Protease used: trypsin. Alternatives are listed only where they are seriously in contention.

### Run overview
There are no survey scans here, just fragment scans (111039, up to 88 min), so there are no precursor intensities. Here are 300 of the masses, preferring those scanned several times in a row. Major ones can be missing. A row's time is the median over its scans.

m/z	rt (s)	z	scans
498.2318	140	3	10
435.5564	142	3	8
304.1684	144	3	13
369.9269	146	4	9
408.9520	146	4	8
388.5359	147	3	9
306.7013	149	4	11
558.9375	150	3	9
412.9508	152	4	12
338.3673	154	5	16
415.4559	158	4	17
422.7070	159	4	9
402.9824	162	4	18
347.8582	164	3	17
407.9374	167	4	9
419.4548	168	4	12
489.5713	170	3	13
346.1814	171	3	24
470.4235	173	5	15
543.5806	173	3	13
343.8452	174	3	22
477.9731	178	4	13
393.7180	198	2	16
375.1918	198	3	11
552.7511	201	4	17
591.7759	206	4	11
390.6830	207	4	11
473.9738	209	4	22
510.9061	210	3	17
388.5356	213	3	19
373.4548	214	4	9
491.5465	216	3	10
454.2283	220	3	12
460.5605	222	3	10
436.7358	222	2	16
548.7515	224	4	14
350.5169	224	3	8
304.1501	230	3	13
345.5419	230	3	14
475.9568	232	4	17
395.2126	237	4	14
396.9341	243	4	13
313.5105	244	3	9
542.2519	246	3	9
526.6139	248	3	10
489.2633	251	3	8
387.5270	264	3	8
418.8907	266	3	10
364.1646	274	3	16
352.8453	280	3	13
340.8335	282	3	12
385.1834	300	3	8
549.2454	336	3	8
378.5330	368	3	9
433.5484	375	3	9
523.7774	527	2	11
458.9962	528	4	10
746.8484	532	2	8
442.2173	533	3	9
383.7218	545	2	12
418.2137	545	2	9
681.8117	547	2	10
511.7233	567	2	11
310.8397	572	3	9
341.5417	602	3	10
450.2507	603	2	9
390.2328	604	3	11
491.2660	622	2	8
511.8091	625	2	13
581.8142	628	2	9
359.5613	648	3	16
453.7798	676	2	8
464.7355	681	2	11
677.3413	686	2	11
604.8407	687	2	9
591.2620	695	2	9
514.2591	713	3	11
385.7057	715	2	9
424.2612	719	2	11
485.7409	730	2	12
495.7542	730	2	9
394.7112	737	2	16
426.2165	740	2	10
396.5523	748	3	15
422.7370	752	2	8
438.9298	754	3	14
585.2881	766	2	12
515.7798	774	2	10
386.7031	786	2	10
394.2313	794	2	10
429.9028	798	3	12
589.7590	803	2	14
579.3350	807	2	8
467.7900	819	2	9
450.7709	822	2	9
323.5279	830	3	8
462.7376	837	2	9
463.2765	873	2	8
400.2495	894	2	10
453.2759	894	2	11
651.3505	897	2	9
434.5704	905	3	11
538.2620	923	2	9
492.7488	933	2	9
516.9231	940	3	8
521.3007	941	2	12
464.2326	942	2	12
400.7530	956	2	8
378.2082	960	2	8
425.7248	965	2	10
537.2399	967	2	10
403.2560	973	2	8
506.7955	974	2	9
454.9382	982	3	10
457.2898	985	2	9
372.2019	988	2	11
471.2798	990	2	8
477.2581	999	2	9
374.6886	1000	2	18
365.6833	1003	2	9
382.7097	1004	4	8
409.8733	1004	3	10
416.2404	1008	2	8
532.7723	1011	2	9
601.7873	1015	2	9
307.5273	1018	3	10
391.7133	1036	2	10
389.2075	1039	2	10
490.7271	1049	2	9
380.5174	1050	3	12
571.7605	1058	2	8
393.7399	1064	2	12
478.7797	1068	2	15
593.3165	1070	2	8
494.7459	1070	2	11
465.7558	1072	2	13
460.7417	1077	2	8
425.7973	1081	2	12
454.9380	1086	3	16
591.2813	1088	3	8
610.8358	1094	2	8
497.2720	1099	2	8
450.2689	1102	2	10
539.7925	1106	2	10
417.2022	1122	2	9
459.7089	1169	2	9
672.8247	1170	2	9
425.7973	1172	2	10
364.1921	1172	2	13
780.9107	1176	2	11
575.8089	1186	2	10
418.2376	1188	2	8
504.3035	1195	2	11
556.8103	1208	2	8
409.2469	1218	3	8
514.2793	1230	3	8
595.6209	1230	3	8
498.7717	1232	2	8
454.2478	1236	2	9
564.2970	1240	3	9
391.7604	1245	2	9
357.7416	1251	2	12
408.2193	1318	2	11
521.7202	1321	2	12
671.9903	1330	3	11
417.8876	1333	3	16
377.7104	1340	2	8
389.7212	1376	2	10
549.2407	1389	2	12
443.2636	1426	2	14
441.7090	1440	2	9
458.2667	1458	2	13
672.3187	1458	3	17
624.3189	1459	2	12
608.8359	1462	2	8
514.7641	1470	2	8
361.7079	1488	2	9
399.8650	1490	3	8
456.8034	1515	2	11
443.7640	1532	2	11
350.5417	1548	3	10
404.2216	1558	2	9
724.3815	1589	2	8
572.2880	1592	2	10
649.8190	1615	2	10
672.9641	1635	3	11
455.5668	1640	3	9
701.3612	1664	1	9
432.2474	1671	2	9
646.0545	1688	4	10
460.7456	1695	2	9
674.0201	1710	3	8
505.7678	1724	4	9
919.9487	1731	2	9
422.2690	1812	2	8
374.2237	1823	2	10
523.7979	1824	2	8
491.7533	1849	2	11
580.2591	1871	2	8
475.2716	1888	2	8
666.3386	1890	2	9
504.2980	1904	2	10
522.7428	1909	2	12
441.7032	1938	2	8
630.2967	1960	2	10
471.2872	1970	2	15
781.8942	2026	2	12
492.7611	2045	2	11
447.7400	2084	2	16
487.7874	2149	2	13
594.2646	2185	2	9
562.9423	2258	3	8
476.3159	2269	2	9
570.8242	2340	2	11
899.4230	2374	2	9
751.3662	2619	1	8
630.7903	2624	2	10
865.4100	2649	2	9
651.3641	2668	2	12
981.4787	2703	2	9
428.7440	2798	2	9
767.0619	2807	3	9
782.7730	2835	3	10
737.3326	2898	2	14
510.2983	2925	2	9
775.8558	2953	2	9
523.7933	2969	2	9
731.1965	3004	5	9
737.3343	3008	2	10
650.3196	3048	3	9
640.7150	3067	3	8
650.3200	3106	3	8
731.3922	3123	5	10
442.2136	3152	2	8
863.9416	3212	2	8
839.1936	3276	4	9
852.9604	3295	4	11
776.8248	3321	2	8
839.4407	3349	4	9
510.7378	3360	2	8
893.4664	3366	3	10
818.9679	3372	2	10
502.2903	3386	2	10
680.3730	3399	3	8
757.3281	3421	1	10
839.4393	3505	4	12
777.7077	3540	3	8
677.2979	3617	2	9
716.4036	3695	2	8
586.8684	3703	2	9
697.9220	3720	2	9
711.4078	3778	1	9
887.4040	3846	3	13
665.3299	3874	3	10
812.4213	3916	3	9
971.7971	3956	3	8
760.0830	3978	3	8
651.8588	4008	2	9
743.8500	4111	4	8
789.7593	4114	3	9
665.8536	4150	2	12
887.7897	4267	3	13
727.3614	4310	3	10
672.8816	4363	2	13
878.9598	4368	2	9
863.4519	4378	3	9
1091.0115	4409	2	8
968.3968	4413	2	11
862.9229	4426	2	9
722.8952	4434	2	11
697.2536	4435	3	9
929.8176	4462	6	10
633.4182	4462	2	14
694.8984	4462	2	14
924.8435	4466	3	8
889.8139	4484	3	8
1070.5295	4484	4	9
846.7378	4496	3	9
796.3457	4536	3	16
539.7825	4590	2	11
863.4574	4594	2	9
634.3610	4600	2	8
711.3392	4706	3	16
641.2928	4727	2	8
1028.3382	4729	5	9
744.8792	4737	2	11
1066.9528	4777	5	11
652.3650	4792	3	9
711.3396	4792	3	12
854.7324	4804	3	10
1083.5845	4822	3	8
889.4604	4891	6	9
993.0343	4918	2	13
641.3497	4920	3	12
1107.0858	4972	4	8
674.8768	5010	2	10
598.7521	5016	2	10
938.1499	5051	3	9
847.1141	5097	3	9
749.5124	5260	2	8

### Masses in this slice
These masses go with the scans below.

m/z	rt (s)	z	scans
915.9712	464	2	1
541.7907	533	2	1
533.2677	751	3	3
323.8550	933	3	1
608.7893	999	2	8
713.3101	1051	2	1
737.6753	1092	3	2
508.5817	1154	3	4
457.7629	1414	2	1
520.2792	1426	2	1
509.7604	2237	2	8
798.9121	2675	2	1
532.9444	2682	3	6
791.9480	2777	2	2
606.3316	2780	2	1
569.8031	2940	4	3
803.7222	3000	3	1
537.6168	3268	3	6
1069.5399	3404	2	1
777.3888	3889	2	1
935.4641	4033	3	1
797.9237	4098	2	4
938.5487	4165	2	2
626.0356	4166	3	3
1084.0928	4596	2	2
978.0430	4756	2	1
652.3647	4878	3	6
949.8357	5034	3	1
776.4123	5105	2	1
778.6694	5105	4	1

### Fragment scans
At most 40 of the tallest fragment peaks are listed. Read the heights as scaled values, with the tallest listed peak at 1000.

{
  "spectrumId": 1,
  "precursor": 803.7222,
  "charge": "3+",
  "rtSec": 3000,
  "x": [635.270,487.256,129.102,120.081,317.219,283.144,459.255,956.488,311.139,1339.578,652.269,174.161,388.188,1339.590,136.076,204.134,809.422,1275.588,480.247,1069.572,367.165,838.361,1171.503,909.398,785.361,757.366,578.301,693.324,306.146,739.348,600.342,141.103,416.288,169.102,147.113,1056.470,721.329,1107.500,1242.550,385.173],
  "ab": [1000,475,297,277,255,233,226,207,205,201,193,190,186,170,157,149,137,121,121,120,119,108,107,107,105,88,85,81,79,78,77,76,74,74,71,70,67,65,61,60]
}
Peptide matches: {"YSKPGYIFIPADFADEM[+15.9949]VSNK via the M+1 peak": "strong, 90%"}
Peak labels: 129.102 [y1-H2O], 120.081 [immonium F], 956.488 [b8], 1339.578 [y12], 136.076 [immonium Y], 809.422 [b7], 1275.588 [y12-CH4SO], 1069.572 [b9], 838.361 [y7], 1171.503 [y10], 909.398 [y8], 578.301 [internal PGYIF], 147.113 [y1], 1056.470 [y9], 1107.500 [y10-CH4SO]

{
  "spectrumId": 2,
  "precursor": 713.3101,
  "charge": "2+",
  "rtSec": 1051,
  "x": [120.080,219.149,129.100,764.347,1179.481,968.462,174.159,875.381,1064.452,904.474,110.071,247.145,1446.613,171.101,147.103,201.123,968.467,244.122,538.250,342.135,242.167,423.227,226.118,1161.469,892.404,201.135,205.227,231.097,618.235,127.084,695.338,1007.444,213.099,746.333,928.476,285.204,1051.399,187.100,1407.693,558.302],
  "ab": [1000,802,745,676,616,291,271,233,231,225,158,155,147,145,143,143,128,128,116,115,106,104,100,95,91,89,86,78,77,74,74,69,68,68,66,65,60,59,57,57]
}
Peptide matches: {"FVDGDQPEDFEK": "very strong, 99%"}
Peak labels: 120.080 [immonium F], 219.149 [a2], 764.347 [y6], 1179.481 [y10], 875.381 [y7-NH3], 1064.452 [y9], 247.145 [b2], 538.250 [y4], 423.227 [y3], 226.118 [internal QP], 1161.469 [y10-H2O], 892.404 [y7], 746.333 [y6-H2O]

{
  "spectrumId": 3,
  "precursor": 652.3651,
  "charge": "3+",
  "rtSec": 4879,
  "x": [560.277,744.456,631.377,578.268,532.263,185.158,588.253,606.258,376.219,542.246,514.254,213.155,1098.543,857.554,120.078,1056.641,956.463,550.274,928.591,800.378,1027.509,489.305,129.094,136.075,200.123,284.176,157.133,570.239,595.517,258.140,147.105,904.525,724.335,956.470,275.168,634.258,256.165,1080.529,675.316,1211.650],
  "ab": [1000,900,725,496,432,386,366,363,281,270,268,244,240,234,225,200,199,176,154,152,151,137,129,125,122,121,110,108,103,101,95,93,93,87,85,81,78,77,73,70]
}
Peptide matches: {"LVAAEDGSGVGAAIIAALTQK": "very strong, 99%"}
Peak labels: 744.456 [y7], 631.377 [y6], 376.219 [y3], 1098.543 [b13], 857.554 [y8], 1056.641 [y11], 928.591 [y9], 800.378 [b9], 1027.509 [b12], 489.305 [y4], 956.470 [b11], 275.168 [y2], 256.165 [internal AAI], 1080.529 [b13-H2O]

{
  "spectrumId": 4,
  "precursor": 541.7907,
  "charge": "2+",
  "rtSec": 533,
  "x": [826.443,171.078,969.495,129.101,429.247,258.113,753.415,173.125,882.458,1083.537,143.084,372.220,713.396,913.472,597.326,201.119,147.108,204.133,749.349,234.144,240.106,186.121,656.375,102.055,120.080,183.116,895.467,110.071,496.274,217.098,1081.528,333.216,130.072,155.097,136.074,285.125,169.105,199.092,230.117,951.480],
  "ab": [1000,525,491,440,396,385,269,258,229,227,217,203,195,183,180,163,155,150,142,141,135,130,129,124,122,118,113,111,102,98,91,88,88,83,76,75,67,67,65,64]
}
Peptide matches: {"LSEGVTYVSK": "very strong, 99%"}
Peak labels: 969.495 [y9], 753.415 [y7], 173.125 [a2], 882.458 [y8], 597.326 [y5], 234.144 [y2], 102.055 [immonium E], 183.116 [b2-H2O], 496.274 [y4], 333.216 [y3], 136.074 [immonium Y], 951.480 [y9-H2O]

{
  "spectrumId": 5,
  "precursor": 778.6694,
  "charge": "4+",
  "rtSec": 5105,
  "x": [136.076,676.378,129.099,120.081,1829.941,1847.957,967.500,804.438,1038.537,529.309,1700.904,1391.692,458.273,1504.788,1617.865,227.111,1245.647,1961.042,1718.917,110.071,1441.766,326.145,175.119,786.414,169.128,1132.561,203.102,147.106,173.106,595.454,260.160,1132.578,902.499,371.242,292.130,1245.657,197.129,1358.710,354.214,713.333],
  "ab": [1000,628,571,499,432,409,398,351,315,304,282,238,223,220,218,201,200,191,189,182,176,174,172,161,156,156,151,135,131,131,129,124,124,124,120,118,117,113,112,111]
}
Peptide matches: {"MKPEVEQELAHVLLTELLAYQFASPVR": "very strong, 98%"}
Peak labels: 136.076 [immonium Y], 676.378 [y6], 120.081 [immonium F], 1829.941 [b16-H2O], 1847.957 [b16], 967.500 [y8], 804.438 [y7], 1038.537 [y9], 529.309 [y5], 1700.904 [b15-H2O], 1391.692 [b12], 458.273 [y4], 1504.788 [b13], 1617.865 [b14], 1961.042 [b17], 1718.917 [b15], 110.071 [immonium H], 175.119 [y1], 371.242 [y3], 292.130 [internal YQ], 197.129 [internal PV], 354.214 [y3-NH3]

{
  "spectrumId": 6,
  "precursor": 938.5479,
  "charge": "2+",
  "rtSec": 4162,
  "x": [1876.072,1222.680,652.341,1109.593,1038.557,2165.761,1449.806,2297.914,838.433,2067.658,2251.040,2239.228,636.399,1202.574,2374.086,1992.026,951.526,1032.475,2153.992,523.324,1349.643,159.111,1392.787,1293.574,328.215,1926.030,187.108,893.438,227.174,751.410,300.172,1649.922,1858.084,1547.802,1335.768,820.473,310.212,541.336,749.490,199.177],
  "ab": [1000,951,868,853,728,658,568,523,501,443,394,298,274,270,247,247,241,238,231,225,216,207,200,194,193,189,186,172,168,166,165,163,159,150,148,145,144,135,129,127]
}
Peptide matches: {"LLTVGGILASISVPAAHEK": "very strong, 99%"}
Peak labels: 1222.680 [y12], 652.341 [y6], 1109.593 [y11], 1038.557 [y10], 1449.806 [y15], 951.526 [y9], 523.324 [b6-H2O], 1392.787 [y14], 187.108 [internal SV], 227.174 [b2], 751.410 [y7], 1649.922 [y17], 1335.768 [y13], 310.212 [b3-H2O], 541.336 [b6], 749.490 [b8-H2O]

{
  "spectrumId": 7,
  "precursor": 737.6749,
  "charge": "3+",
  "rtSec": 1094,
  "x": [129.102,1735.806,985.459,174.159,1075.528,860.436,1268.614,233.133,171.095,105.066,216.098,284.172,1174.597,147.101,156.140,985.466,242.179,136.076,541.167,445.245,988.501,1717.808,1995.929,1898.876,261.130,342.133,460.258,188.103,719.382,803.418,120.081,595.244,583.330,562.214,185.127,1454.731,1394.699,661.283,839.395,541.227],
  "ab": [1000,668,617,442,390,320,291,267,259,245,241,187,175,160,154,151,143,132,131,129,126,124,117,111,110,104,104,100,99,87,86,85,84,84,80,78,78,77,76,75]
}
Peptide matches: {"SQPYPEDGYVSQGGYASHIR": "very strong, 99%"}
Peak labels: 1735.806 [y16], 1075.528 [y10], 860.436 [y8], 216.098 [b2], 1174.597 [y11], 136.076 [immonium Y], 988.501 [y9], 1717.808 [y16-H2O], 1995.929 [y18], 1898.876 [y17], 342.133 [internal PED], 188.103 [a2], 803.418 [y7], 583.330 [y5], 562.214 [internal PEDGY], 1394.699 [y13], 661.283 [internal PEDGYV]

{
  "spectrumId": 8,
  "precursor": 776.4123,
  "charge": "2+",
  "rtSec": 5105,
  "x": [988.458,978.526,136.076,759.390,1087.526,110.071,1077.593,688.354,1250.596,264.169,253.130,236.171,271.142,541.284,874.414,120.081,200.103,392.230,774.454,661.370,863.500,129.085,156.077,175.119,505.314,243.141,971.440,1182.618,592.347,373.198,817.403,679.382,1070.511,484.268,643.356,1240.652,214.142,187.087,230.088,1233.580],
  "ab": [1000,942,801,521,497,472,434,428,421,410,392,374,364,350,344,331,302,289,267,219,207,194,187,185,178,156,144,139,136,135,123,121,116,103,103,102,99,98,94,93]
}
Peptide matches: {"AGAAVDAFIEQLLPH": "moderate, 70%"}
Peak labels: 110.071 [immonium H], 253.130 [y2], 271.142 [b4], 120.081 [immonium F], 200.103 [b3], 156.077 [y1], 1182.618 [y10]

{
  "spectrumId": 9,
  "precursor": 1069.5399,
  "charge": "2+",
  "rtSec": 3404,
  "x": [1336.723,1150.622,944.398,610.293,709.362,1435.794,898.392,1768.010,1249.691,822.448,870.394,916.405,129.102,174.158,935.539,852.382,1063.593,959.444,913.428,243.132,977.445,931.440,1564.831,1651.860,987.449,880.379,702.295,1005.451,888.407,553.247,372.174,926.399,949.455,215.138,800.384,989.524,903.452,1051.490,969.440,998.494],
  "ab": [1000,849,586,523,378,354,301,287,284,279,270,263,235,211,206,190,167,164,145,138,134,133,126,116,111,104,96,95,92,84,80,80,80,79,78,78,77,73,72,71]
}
Peptide matches: {"LEENSEVSVSQLIVGSSGFR via the M+1 peak": "very strong, 99%"}
Peak labels: 1336.723 [y13], 1150.622 [y11], 610.293 [y6], 709.362 [y7], 1435.794 [y14], 1249.691 [y12], 822.448 [y8], 870.394 [b8-H2O], 935.539 [y9], 1063.593 [y10], 243.132 [b2], 1564.831 [y15], 1651.860 [y16], 987.449 [b9], 702.295 [b6], 888.407 [b8], 372.174 [b3], 215.138 [a2], 969.440 [b9-H2O]

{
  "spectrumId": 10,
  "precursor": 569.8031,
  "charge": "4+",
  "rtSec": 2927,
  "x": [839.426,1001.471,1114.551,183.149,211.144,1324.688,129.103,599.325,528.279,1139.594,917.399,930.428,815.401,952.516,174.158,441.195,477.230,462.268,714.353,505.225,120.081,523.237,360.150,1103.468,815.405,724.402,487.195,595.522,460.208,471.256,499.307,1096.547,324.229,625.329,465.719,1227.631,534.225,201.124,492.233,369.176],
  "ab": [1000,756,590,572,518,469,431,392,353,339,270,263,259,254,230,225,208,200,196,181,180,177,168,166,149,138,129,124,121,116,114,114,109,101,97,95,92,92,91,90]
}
Peptide matches: {"KDGGLGPVDIPLIADTN[+0.9840]HSLSR": "very strong, 99%"}
Peak labels: 839.426 [b9], 1001.471 [y9], 1114.551 [y10], 183.149 [internal IP-CO], 211.144 [internal IP], 1324.688 [y12], 599.325 [y5], 528.279 [b6], 930.428 [y8], 815.401 [y7], 952.516 [b10], 462.268 [y4], 714.353 [y6], 724.402 [b8], 471.256 [b5], 1096.547 [y10-H2O], 324.229 [internal IPL], 625.329 [b7], 465.719 [y8²⁺], 1227.631 [y11], 201.124 [internal SL], 492.233 [y9-H2O²⁺], 369.176 [internal GPVD]

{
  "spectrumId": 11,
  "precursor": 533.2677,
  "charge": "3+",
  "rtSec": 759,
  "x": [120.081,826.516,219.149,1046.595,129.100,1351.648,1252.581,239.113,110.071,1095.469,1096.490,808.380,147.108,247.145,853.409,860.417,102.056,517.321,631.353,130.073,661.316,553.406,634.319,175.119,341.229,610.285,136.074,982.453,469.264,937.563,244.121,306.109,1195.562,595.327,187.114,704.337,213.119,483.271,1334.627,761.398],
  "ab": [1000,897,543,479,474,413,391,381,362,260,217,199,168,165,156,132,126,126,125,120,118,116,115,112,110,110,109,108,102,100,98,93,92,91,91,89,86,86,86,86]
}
Peptide matches: {"FVVGVNEDKYNGEK": "very strong, 99%"}
Peak labels: 120.081 [immonium F], 219.149 [a2], 1351.648 [y12], 1252.581 [y11], 1096.490 [y9], 247.145 [b2], 853.409 [y7], 860.417 [b8], 102.056 [immonium E], 610.285 [y5], 136.074 [immonium Y], 982.453 [y8], 1195.562 [y10], 1334.627 [y12-NH3]

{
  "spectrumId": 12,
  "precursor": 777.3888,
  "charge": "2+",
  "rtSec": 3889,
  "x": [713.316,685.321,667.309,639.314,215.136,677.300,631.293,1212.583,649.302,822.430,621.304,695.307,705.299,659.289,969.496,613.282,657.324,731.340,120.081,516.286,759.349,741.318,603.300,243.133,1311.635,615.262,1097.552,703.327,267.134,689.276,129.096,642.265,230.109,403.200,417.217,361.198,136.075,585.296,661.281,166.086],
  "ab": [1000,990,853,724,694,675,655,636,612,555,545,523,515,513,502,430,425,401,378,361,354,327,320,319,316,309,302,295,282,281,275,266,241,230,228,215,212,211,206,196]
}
Peptide matches: {"EIVDQFTNFVWR": "very strong, 99%"}
Peak labels: 215.136 [a2], 1212.583 [y9], 822.430 [y6], 969.496 [y7], 120.081 [immonium F], 243.133 [b2], 1311.635 [y10], 1097.552 [y8], 403.200 [y6-NH3²⁺], 361.198 [y2], 585.296 [b5]

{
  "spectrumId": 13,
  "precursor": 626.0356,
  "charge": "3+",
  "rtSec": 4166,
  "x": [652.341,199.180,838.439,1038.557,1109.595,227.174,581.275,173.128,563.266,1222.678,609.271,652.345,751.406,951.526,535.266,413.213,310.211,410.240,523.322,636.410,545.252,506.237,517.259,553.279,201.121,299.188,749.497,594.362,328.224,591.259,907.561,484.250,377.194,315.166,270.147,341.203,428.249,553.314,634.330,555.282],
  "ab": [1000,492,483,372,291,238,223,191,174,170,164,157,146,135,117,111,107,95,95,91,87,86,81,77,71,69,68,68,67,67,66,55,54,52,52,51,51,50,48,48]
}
Same neutral mass as scan 6, at another charge and at about the same time. The peaks in common include that scan's b2, y6, y7, y9, y10, y11 and y12.
Peptide matches: {"LLTVGGILASISVPAAHEK": "very strong, 99%"}
Peak labels: 652.341 [y6], 199.180 [a2], 838.439 [y8], 1038.557 [y10], 1109.595 [y11], 227.174 [b2], 1222.678 [y12], 751.406 [y7], 951.526 [y9], 413.213 [y3], 310.211 [b3-H2O], 523.322 [b6-H2O], 636.410 [b7-H2O], 506.237 [internal PAAHE], 749.497 [b8-H2O], 328.224 [b3], 907.561 [b10-H2O], 484.250 [y4], 377.194 [internal PAAH], 315.166 [internal TVGG], 634.330 [y6-H2O], 555.282 [y5]

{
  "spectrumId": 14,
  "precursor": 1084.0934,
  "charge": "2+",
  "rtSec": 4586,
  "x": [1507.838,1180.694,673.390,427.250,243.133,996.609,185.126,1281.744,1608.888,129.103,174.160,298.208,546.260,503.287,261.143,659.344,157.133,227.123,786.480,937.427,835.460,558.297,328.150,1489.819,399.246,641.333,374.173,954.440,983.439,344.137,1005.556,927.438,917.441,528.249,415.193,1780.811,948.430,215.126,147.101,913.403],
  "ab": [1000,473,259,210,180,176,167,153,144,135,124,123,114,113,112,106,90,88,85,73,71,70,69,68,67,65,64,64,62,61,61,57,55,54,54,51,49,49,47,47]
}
Peptide matches: {"AILEMTPETPSPLIGILENK via the M+1 peak": "strong, 90%"}
Peak labels: 1507.838 [y14], 1180.694 [y11], 673.390 [y6], 243.133 [internal LE], 996.609 [y9], 185.126 [b2], 1281.744 [y12], 1608.888 [y15], 129.103 [y1-H2O], 503.287 [y4], 659.344 [b6], 157.133 [a2], 786.480 [y7], 558.297 [b5], 328.150 [internal TPE], 1489.819 [y14-H2O], 641.333 [b6-H2O], 374.173 [internal LEM]

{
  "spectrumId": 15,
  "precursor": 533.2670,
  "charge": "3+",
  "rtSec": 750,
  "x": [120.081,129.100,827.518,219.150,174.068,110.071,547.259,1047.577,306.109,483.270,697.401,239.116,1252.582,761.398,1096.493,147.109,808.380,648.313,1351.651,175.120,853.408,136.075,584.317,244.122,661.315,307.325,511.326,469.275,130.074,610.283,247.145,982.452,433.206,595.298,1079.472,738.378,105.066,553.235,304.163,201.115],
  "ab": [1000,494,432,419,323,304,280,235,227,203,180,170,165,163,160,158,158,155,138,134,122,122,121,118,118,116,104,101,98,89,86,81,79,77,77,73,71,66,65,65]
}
Same precursor as scan 11 and at about the same time. Recurring here: that scan's b2, y5, y7, y8, y9, y11 and y12.
Peptide matches: {"FVVGVNEDKYNGEK": "very strong, 99%"}
Peak labels: 120.081 [immonium F], 219.150 [a2], 1252.582 [y11], 1096.493 [y9], 1351.651 [y12], 853.408 [y7], 136.075 [immonium Y], 610.283 [y5], 247.145 [b2], 982.452 [y8], 1079.472 [y9-NH3], 738.378 [y6]

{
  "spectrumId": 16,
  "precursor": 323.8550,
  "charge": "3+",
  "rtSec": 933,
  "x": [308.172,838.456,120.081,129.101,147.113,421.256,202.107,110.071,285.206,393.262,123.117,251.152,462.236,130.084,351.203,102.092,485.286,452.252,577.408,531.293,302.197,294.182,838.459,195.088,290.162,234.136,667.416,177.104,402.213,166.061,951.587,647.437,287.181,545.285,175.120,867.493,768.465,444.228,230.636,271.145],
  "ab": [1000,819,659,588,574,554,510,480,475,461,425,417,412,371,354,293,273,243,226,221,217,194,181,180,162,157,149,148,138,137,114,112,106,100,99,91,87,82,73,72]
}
Peptide matches: {"LHGLPTGFK": "very strong, 99%"}
Peak labels: 308.172 [b3], 838.456 [y8-H2O], 120.081 [immonium F], 129.101 [y1-H2O], 147.113 [y1], 421.256 [b4], 110.071 [immonium H], 393.262 [a4], 251.152 [b2], 130.084 [y1-NH3], 351.203 [y3], 452.252 [y4], 531.293 [y5-H2O], 294.182 [y2], 195.088 [internal HG], 290.162 [b3-H2O]

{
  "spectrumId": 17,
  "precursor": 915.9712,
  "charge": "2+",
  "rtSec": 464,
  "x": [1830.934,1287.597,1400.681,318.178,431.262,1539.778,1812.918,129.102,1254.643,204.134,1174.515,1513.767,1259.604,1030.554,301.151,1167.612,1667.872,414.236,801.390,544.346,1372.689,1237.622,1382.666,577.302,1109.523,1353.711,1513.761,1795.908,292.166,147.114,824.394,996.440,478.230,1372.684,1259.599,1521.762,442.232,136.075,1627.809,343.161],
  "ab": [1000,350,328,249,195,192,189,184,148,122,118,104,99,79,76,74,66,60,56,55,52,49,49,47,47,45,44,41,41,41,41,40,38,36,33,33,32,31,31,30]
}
Peptide matches: {"YKGEVSHDGSNLIINGK": "very strong, 99%"}
Peak labels: 1830.934 [precursor], 1287.597 [b12], 1400.681 [b13], 318.178 [y3], 431.262 [y4], 1539.778 [y15], 129.102 [y1-H2O], 1254.643 [y12], 204.134 [y2], 1174.515 [b11], 1513.767 [b14], 1259.604 [a12], 1030.554 [y10], 301.151 [y3-NH3], 1167.612 [y11], 1667.872 [y16], 414.236 [y4-NH3], 801.390 [b7], 544.346 [y5], 1372.689 [a13], 1237.622 [y12-NH3], 1382.666 [b13-H2O], 577.302 [b5], 1353.711 [y13], 292.166 [b2], 147.114 [y1], 478.230 [b4], 1521.762 [y15-H2O], 136.075 [immonium Y], 1627.809 [b15]

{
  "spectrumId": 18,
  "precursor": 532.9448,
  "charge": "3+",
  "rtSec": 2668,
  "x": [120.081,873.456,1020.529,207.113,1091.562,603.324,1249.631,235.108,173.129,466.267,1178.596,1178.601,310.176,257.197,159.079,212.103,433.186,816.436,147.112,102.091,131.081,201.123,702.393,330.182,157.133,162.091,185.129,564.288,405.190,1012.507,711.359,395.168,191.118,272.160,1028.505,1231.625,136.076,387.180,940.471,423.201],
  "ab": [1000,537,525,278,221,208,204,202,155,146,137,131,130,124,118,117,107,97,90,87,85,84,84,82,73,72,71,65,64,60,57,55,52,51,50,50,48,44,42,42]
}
Peptide matches: {"FSIASAFGNVHGVYK": "very strong, 99%"}
Peak labels: 120.081 [immonium F], 873.456 [y8], 1020.529 [y9], 207.113 [a2], 1091.562 [y10], 603.324 [y5], 1249.631 [y12], 235.108 [b2], 173.129 [internal SI-CO], 466.267 [y4], 1178.596 [y11], 310.176 [y2], 816.436 [y7], 147.112 [y1], 201.123 [internal SI], 702.393 [y6], 330.182 [b3-H2O], 157.133 [internal IA-CO], 185.129 [internal IA], 272.160 [internal SIA], 1231.625 [y12-H2O], 136.076 [immonium Y]

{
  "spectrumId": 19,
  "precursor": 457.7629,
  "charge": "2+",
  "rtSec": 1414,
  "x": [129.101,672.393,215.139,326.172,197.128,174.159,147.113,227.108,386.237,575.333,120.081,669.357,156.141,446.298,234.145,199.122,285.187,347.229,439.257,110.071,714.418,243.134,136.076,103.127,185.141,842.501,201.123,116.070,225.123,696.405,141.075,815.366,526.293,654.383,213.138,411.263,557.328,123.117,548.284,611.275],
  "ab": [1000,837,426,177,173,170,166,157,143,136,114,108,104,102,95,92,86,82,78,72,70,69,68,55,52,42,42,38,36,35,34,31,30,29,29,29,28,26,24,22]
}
Peptide matches: {"ELPEVLSK": "very strong, 99%"}
Peak labels: 129.101 [y1-H2O], 672.393 [y6], 215.139 [a2], 326.172 [internal PEV], 147.113 [y1], 446.298 [y4], 234.145 [y2], 347.229 [y3], 439.257 [internal LPEV], 243.134 [b2], 225.123 [b2-H2O], 654.383 [y6-H2O], 557.328 [y5-H2O]

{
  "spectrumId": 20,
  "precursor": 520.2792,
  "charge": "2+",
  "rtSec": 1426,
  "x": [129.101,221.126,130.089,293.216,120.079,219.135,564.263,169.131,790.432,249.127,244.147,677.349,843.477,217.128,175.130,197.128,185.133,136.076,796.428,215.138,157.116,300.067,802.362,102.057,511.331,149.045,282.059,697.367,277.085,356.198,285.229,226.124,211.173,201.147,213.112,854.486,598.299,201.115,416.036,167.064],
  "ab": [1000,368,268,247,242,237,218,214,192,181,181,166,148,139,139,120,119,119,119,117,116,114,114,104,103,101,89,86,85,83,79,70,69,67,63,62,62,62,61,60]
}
Peptide matches: {"TFLISGASDK via the M+1 peak": "moderate, 80%"}
Peak labels: 129.101 [y1-H2O], 221.126 [a2], 130.089 [y1-NH3], 120.079 [immonium F], 564.263 [y6], 790.432 [y8], 249.127 [b2], 677.349 [y7]

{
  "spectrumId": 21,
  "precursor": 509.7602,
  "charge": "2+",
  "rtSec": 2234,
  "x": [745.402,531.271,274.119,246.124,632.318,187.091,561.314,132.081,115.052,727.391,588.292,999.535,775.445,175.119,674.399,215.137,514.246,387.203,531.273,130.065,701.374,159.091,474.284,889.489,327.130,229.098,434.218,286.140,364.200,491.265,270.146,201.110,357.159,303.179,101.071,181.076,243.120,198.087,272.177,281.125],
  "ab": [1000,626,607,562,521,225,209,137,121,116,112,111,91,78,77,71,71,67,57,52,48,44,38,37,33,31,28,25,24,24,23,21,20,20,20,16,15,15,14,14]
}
Peptide matches: {"SWLTPMGAR": "very strong, 99%"}
Peak labels: 745.402 [y7], 531.271 [y5], 274.119 [b2], 246.124 [a2], 632.318 [y6], 727.391 [y7-H2O], 175.119 [y1], 215.137 [internal LT], 514.246 [y5-NH3], 387.203 [b3], 159.091 [immonium W], 434.218 [y4], 364.200 [y7-H2O²⁺], 357.159 [internal PMGA], 303.179 [y3]

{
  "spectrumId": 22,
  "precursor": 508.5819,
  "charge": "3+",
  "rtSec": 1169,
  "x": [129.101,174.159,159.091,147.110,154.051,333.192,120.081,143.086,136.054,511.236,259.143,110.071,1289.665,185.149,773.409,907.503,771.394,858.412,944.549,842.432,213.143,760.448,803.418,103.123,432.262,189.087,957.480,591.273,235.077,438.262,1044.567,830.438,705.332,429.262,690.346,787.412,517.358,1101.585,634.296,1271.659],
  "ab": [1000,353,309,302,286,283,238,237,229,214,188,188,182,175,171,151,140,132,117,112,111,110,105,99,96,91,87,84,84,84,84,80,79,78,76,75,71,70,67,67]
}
Peptide matches: {"SM[+15.9949]STGHFTQVVWK": "very strong, 99%"}
Peak labels: 129.101 [y1-H2O], 159.091 [immonium W], 147.110 [y1], 333.192 [y2], 120.081 [immonium F], 110.071 [immonium H], 1289.665 [y11], 907.503 [y7], 432.262 [y3], 235.077 [b2], 1044.567 [y8], 1101.585 [y9], 1271.659 [y11-H2O]

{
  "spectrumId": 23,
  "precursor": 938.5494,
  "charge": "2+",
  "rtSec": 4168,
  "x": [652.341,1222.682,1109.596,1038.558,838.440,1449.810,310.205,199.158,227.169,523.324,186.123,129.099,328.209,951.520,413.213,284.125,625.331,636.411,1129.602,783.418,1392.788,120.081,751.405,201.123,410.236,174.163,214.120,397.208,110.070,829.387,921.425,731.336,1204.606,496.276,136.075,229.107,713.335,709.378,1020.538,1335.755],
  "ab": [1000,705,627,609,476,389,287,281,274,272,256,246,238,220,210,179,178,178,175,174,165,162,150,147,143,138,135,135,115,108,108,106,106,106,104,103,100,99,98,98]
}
The same neutral mass as scan 13, in a different charge state and at about the same time. Shared peaks include that scan's y3, y6, y7, y8, y9, y10, y11 and y12.
Peptide matches: {"LLTVGGILASISVPAAHEK": "very strong, 99%"}
Peak labels: 652.341 [y6], 1222.682 [y12], 1109.596 [y11], 1038.558 [y10], 838.440 [y8], 1449.810 [y15], 523.324 [b6-H2O], 951.520 [y9], 413.213 [y3], 636.411 [b7-H2O], 1392.788 [y14], 751.405 [y7], 201.123 [internal TV], 214.120 [internal VGG], 110.070 [immonium H], 1020.538 [y10-H2O], 1335.755 [y13]

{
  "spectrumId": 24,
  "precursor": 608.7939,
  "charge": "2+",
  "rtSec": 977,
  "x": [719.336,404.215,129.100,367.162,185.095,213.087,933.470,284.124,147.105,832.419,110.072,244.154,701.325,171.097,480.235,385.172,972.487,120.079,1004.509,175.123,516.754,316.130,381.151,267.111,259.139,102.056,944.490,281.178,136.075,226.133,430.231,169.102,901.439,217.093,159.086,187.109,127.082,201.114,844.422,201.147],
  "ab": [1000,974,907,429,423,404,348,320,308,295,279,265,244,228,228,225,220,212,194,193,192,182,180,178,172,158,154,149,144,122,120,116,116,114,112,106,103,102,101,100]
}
Peptide matches: {"DPATLPW[+31.9898]GAEK": "strong, 85%"}
Peak labels: 719.336 [y6], 404.215 [y4], 367.162 [b4-H2O], 185.095 [a2], 213.087 [b2], 933.470 [y8], 284.124 [b3], 832.419 [y7], 701.325 [y6-H2O], 385.172 [b4], 1004.509 [y9], 316.130 [internal PW[+31.9898]], 102.056 [immonium E]

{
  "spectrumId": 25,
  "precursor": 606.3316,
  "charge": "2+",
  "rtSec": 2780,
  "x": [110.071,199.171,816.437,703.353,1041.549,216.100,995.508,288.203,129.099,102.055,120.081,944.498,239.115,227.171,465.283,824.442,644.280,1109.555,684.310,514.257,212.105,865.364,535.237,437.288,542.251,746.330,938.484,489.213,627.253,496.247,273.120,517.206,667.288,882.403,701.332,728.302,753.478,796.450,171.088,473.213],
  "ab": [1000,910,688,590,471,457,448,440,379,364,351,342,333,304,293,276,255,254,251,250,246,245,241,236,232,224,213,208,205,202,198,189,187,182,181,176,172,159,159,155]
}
Peptide matches: {"LGPQINWDLR": "very strong, 99%"}
Peak labels: 816.437 [y6], 703.353 [y5], 1041.549 [y8], 288.203 [y2], 944.498 [y7]

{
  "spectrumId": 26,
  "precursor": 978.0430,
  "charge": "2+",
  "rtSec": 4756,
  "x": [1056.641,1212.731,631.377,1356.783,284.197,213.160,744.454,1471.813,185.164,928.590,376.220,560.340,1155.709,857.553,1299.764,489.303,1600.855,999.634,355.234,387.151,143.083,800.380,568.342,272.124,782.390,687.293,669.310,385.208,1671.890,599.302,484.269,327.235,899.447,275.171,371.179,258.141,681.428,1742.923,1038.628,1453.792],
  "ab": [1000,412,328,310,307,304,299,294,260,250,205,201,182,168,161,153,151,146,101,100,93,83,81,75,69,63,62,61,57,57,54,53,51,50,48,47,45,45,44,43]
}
The same neutral mass as scan 3, at another charge, but 2 min earlier. Recurring here: that scan's b9, y2, y3, y4, y6, y8, y9 and y11.
Peptide matches: {"LVAAEDGSGVGAAIIAALTQK": "very strong, 99%"}
Peak labels: 1056.641 [y11], 1212.731 [y13], 631.377 [y6], 1356.783 [y15], 284.197 [b3], 213.160 [b2], 1471.813 [y16], 185.164 [a2], 928.590 [y9], 376.220 [y3], 560.340 [y5], 1155.709 [y12], 857.553 [y8], 1299.764 [y14], 489.303 [y4], 1600.855 [y17], 355.234 [b4], 387.151 [internal AAED], 143.083 [internal AA], 800.380 [b9], 272.124 [internal AAE], 1671.890 [y18], 599.302 [b6], 899.447 [b10], 275.171 [y2], 1742.923 [y19], 1038.628 [y11-H2O], 1453.792 [y16-H2O]

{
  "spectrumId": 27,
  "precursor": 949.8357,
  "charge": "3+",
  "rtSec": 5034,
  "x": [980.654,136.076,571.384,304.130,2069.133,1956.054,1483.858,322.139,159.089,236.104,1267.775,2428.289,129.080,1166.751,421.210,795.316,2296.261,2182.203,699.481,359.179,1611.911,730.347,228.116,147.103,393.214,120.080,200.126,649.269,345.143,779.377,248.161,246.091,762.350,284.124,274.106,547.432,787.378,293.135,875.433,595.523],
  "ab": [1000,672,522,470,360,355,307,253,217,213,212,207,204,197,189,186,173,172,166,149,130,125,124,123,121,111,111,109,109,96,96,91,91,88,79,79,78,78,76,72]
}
Peptide matches: {"GTYVMNLLSDAAQSETWPALKPLLTK": "very strong, 99%"}
Peak labels: 980.654 [y9], 136.076 [immonium Y], 571.384 [y5], 304.130 [b3-H2O], 2069.133 [y19], 1956.054 [y18], 1483.858 [y13], 322.139 [b3], 159.089 [immonium W], 1267.775 [y11], 421.210 [b4], 2296.261 [y21], 2182.203 [y20], 699.481 [y6], 359.179 [internal MNL], 1611.911 [y14], 393.214 [a4], 649.269 [b6-NH3], 345.143 [internal QSE], 779.377 [b7], 248.161 [y2], 246.091 [internal MN], 762.350 [b7-NH3], 274.106 [internal SDA], 875.433 [b8-NH3]

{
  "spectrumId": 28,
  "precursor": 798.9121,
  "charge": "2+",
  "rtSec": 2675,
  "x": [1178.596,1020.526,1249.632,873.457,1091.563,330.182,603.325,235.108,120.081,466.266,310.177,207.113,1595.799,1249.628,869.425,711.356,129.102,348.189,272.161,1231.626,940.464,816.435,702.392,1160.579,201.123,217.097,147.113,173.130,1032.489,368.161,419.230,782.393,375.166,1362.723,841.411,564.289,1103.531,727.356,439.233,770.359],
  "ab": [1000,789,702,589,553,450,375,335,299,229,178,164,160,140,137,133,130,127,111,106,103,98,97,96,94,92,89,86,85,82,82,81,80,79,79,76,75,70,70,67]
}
Same neutral mass as scan 18, in a different charge state and at about the same time. The peaks in common include that scan's y5, y6, y7, y8, y9, y10, y11 and y12.
Peptide matches: {"FSIASAFGNVHGVYK": "very strong, 99%"}
Peak labels: 1178.596 [y11], 1020.526 [y9], 1249.632 [y12], 873.457 [y8], 1091.563 [y10], 330.182 [b3-H2O], 603.325 [y5], 235.108 [b2], 120.081 [immonium F], 466.266 [y4], 310.177 [y2], 207.113 [a2], 129.102 [y1-H2O], 348.189 [b3], 272.161 [internal SIA], 1231.626 [y12-H2O], 816.435 [y7], 702.392 [y6], 1160.579 [y11-H2O], 201.123 [internal SI], 217.097 [b2-H2O], 147.113 [y1], 173.130 [internal SI-CO], 419.230 [b4], 1362.723 [y13]

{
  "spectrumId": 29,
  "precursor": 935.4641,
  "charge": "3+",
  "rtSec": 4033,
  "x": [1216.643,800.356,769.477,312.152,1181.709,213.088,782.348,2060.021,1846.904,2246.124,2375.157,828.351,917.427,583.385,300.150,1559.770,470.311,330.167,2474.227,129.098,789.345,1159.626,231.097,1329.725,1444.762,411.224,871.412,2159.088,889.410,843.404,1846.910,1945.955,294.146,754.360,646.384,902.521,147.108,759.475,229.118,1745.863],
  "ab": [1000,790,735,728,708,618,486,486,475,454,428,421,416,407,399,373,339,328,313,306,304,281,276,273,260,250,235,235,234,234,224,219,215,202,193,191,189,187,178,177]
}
Peptide matches: {"ETVVESVNVTWDDIGGLDDIKEELK via the M+1 peak": "strong, 85%", "ETVVESVN[+0.9840]VTWDDIGGLDDIKEELK": "very weak, 10%"}
Peak labels (first sequence): 1216.643 [y11], 312.152 [b3-H2O], 213.088 [b2-H2O], 2060.021 [y18], 1846.904 [y16], 2246.124 [y20], 2375.157 [y21], 1559.770 [y14], 330.167 [b3], 2474.227 [y22], 1159.626 [y10], 231.097 [b2], 1329.725 [y12], 1444.762 [y13], 411.224 [b4-H2O], 2159.088 [y19], 1945.955 [y17], 646.384 [y5], 229.118 [internal VE], 1745.863 [y15]

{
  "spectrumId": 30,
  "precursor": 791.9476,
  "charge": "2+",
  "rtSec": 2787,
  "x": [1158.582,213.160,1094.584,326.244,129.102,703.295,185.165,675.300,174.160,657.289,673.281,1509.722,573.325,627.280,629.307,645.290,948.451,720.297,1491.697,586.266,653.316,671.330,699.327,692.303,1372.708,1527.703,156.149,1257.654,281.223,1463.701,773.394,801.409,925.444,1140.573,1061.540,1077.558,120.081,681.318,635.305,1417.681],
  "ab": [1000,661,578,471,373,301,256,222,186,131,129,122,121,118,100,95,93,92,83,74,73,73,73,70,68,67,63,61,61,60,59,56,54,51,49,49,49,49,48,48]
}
Peptide matches: {"VLLVPLM[+15.9949]NNPELSK": "very strong, 99%"}
Peak labels: 1158.582 [y10], 213.160 [b2], 1094.584 [y10-CH4SO], 326.244 [b3], 129.102 [y1-H2O], 185.165 [a2], 573.325 [y5], 948.451 [y8], 586.266 [internal PLM[+15.9949]NN], 1257.654 [y11], 801.409 [y7], 1140.573 [y10-H2O], 1061.540 [y9]

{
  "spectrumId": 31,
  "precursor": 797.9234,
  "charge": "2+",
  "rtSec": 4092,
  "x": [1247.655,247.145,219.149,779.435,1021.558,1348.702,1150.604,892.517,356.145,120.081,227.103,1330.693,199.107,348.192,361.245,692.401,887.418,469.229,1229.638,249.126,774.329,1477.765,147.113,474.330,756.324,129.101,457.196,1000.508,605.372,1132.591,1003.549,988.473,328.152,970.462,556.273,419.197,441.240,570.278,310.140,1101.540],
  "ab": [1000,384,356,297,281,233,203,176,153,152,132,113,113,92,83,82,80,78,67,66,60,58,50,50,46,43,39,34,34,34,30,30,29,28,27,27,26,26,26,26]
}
Peptide matches: {"VFTPEEISSMILTK": "very strong, 99%"}
Peak labels: 1247.655 [y11], 247.145 [b2], 219.149 [a2], 779.435 [y7], 1021.558 [y9], 1348.702 [y12], 1150.604 [y10], 892.517 [y8], 356.145 [internal PEE], 120.081 [immonium F], 227.103 [internal PE], 1330.693 [y12-H2O], 199.107 [internal TP], 348.192 [b3], 361.245 [y3], 692.401 [y6], 469.229 [internal PEEI], 1229.638 [y11-H2O], 1477.765 [y13-H2O], 147.113 [y1], 474.330 [y4], 129.101 [y1-H2O], 457.196 [internal TPEE], 605.372 [y5], 1132.591 [y10-H2O], 1003.549 [y9-H2O], 328.152 [internal TPE], 556.273 [b5-H2O], 419.197 [internal ISSM], 310.140 [internal TPE-H2O]

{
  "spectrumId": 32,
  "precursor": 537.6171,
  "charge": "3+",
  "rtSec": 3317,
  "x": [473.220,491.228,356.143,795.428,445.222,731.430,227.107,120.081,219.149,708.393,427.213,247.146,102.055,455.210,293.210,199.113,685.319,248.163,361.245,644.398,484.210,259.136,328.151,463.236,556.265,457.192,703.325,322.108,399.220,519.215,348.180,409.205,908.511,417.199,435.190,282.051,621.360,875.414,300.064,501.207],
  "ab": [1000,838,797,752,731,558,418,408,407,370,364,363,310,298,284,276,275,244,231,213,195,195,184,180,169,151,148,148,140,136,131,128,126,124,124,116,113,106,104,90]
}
Against scan 31, this peptide measures about 16.00 Da heavier. Shared peaks include that scan's b2 and y3. Shifted by that mass: that scan's y5 to 621.360, y6 to 708.393, y7 to 795.428, y8 to 908.511.
Peptide matches: {"VFTPEEISSM[+15.9949]ILTK": "very strong, 99%"}
Peak labels: 356.143 [internal PEE], 795.428 [y7], 731.430 [y7-CH4SO], 120.081 [immonium F], 219.149 [a2], 708.393 [y6], 247.146 [b2], 102.055 [immonium E], 685.319 [b6-H2O], 248.163 [y2], 361.245 [y3], 644.398 [y6-CH4SO], 328.151 [internal TPE], 556.265 [internal PEEIS], 457.192 [internal TPEE], 703.325 [b6], 322.108 [internal SSM[+15.9949]], 908.511 [y8], 417.199 [internal EISS], 435.190 [internal ISSM[+15.9949]], 621.360 [y5]

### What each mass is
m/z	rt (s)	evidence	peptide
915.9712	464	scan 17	YKGEVSHDGSNLIINGK
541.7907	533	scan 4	LSEGVTYVSK
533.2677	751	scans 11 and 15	FVVGVNEDKYNGEK
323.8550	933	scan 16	LHGLPTGFK
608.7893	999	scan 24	DPATLPW[+31.9898]GAEK
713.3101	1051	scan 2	FVDGDQPEDFEK
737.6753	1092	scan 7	SQPYPEDGYVSQGGYASHIR
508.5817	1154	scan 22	SM[+15.9949]STGHFTQVVWK
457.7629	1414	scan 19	ELPEVLSK
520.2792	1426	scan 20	TFLISGASDK via the M+1 peak (uncertain)
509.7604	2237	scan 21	SWLTPMGAR
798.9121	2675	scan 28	FSIASAFGNVHGVYK
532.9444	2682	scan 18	FSIASAFGNVHGVYK
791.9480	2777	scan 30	VLLVPLM[+15.9949]NNPELSK
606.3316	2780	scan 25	LGPQINWDLR
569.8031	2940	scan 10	KDGGLGPVDIPLIADTN[+0.9840]HSLSR
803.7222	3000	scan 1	YSKPGYIFIPADFADEM[+15.9949]VSNK via the M+1 peak
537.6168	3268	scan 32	VFTPEEISSM[+15.9949]ILTK
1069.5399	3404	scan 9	LEENSEVSVSQLIVGSSGFR via the M+1 peak
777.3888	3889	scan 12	EIVDQFTNFVWR
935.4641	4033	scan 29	ETVVESVNVTWDDIGGLDDIKEELK via the M+1 peak
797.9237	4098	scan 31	VFTPEEISSMILTK
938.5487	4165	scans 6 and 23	LLTVGGILASISVPAAHEK
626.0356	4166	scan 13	LLTVGGILASISVPAAHEK
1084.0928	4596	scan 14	AILEMTPETPSPLIGILENK via the M+1 peak
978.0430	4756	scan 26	LVAAEDGSGVGAAIIAALTQK
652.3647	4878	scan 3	LVAAEDGSGVGAAIIAALTQK
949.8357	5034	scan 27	GTYVMNLLSDAAQSETWPALKPLLTK
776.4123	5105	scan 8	AGAAVDAFIEQLLPH (uncertain)
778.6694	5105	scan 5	MKPEVEQELAHVLLTELLAYQFASPVR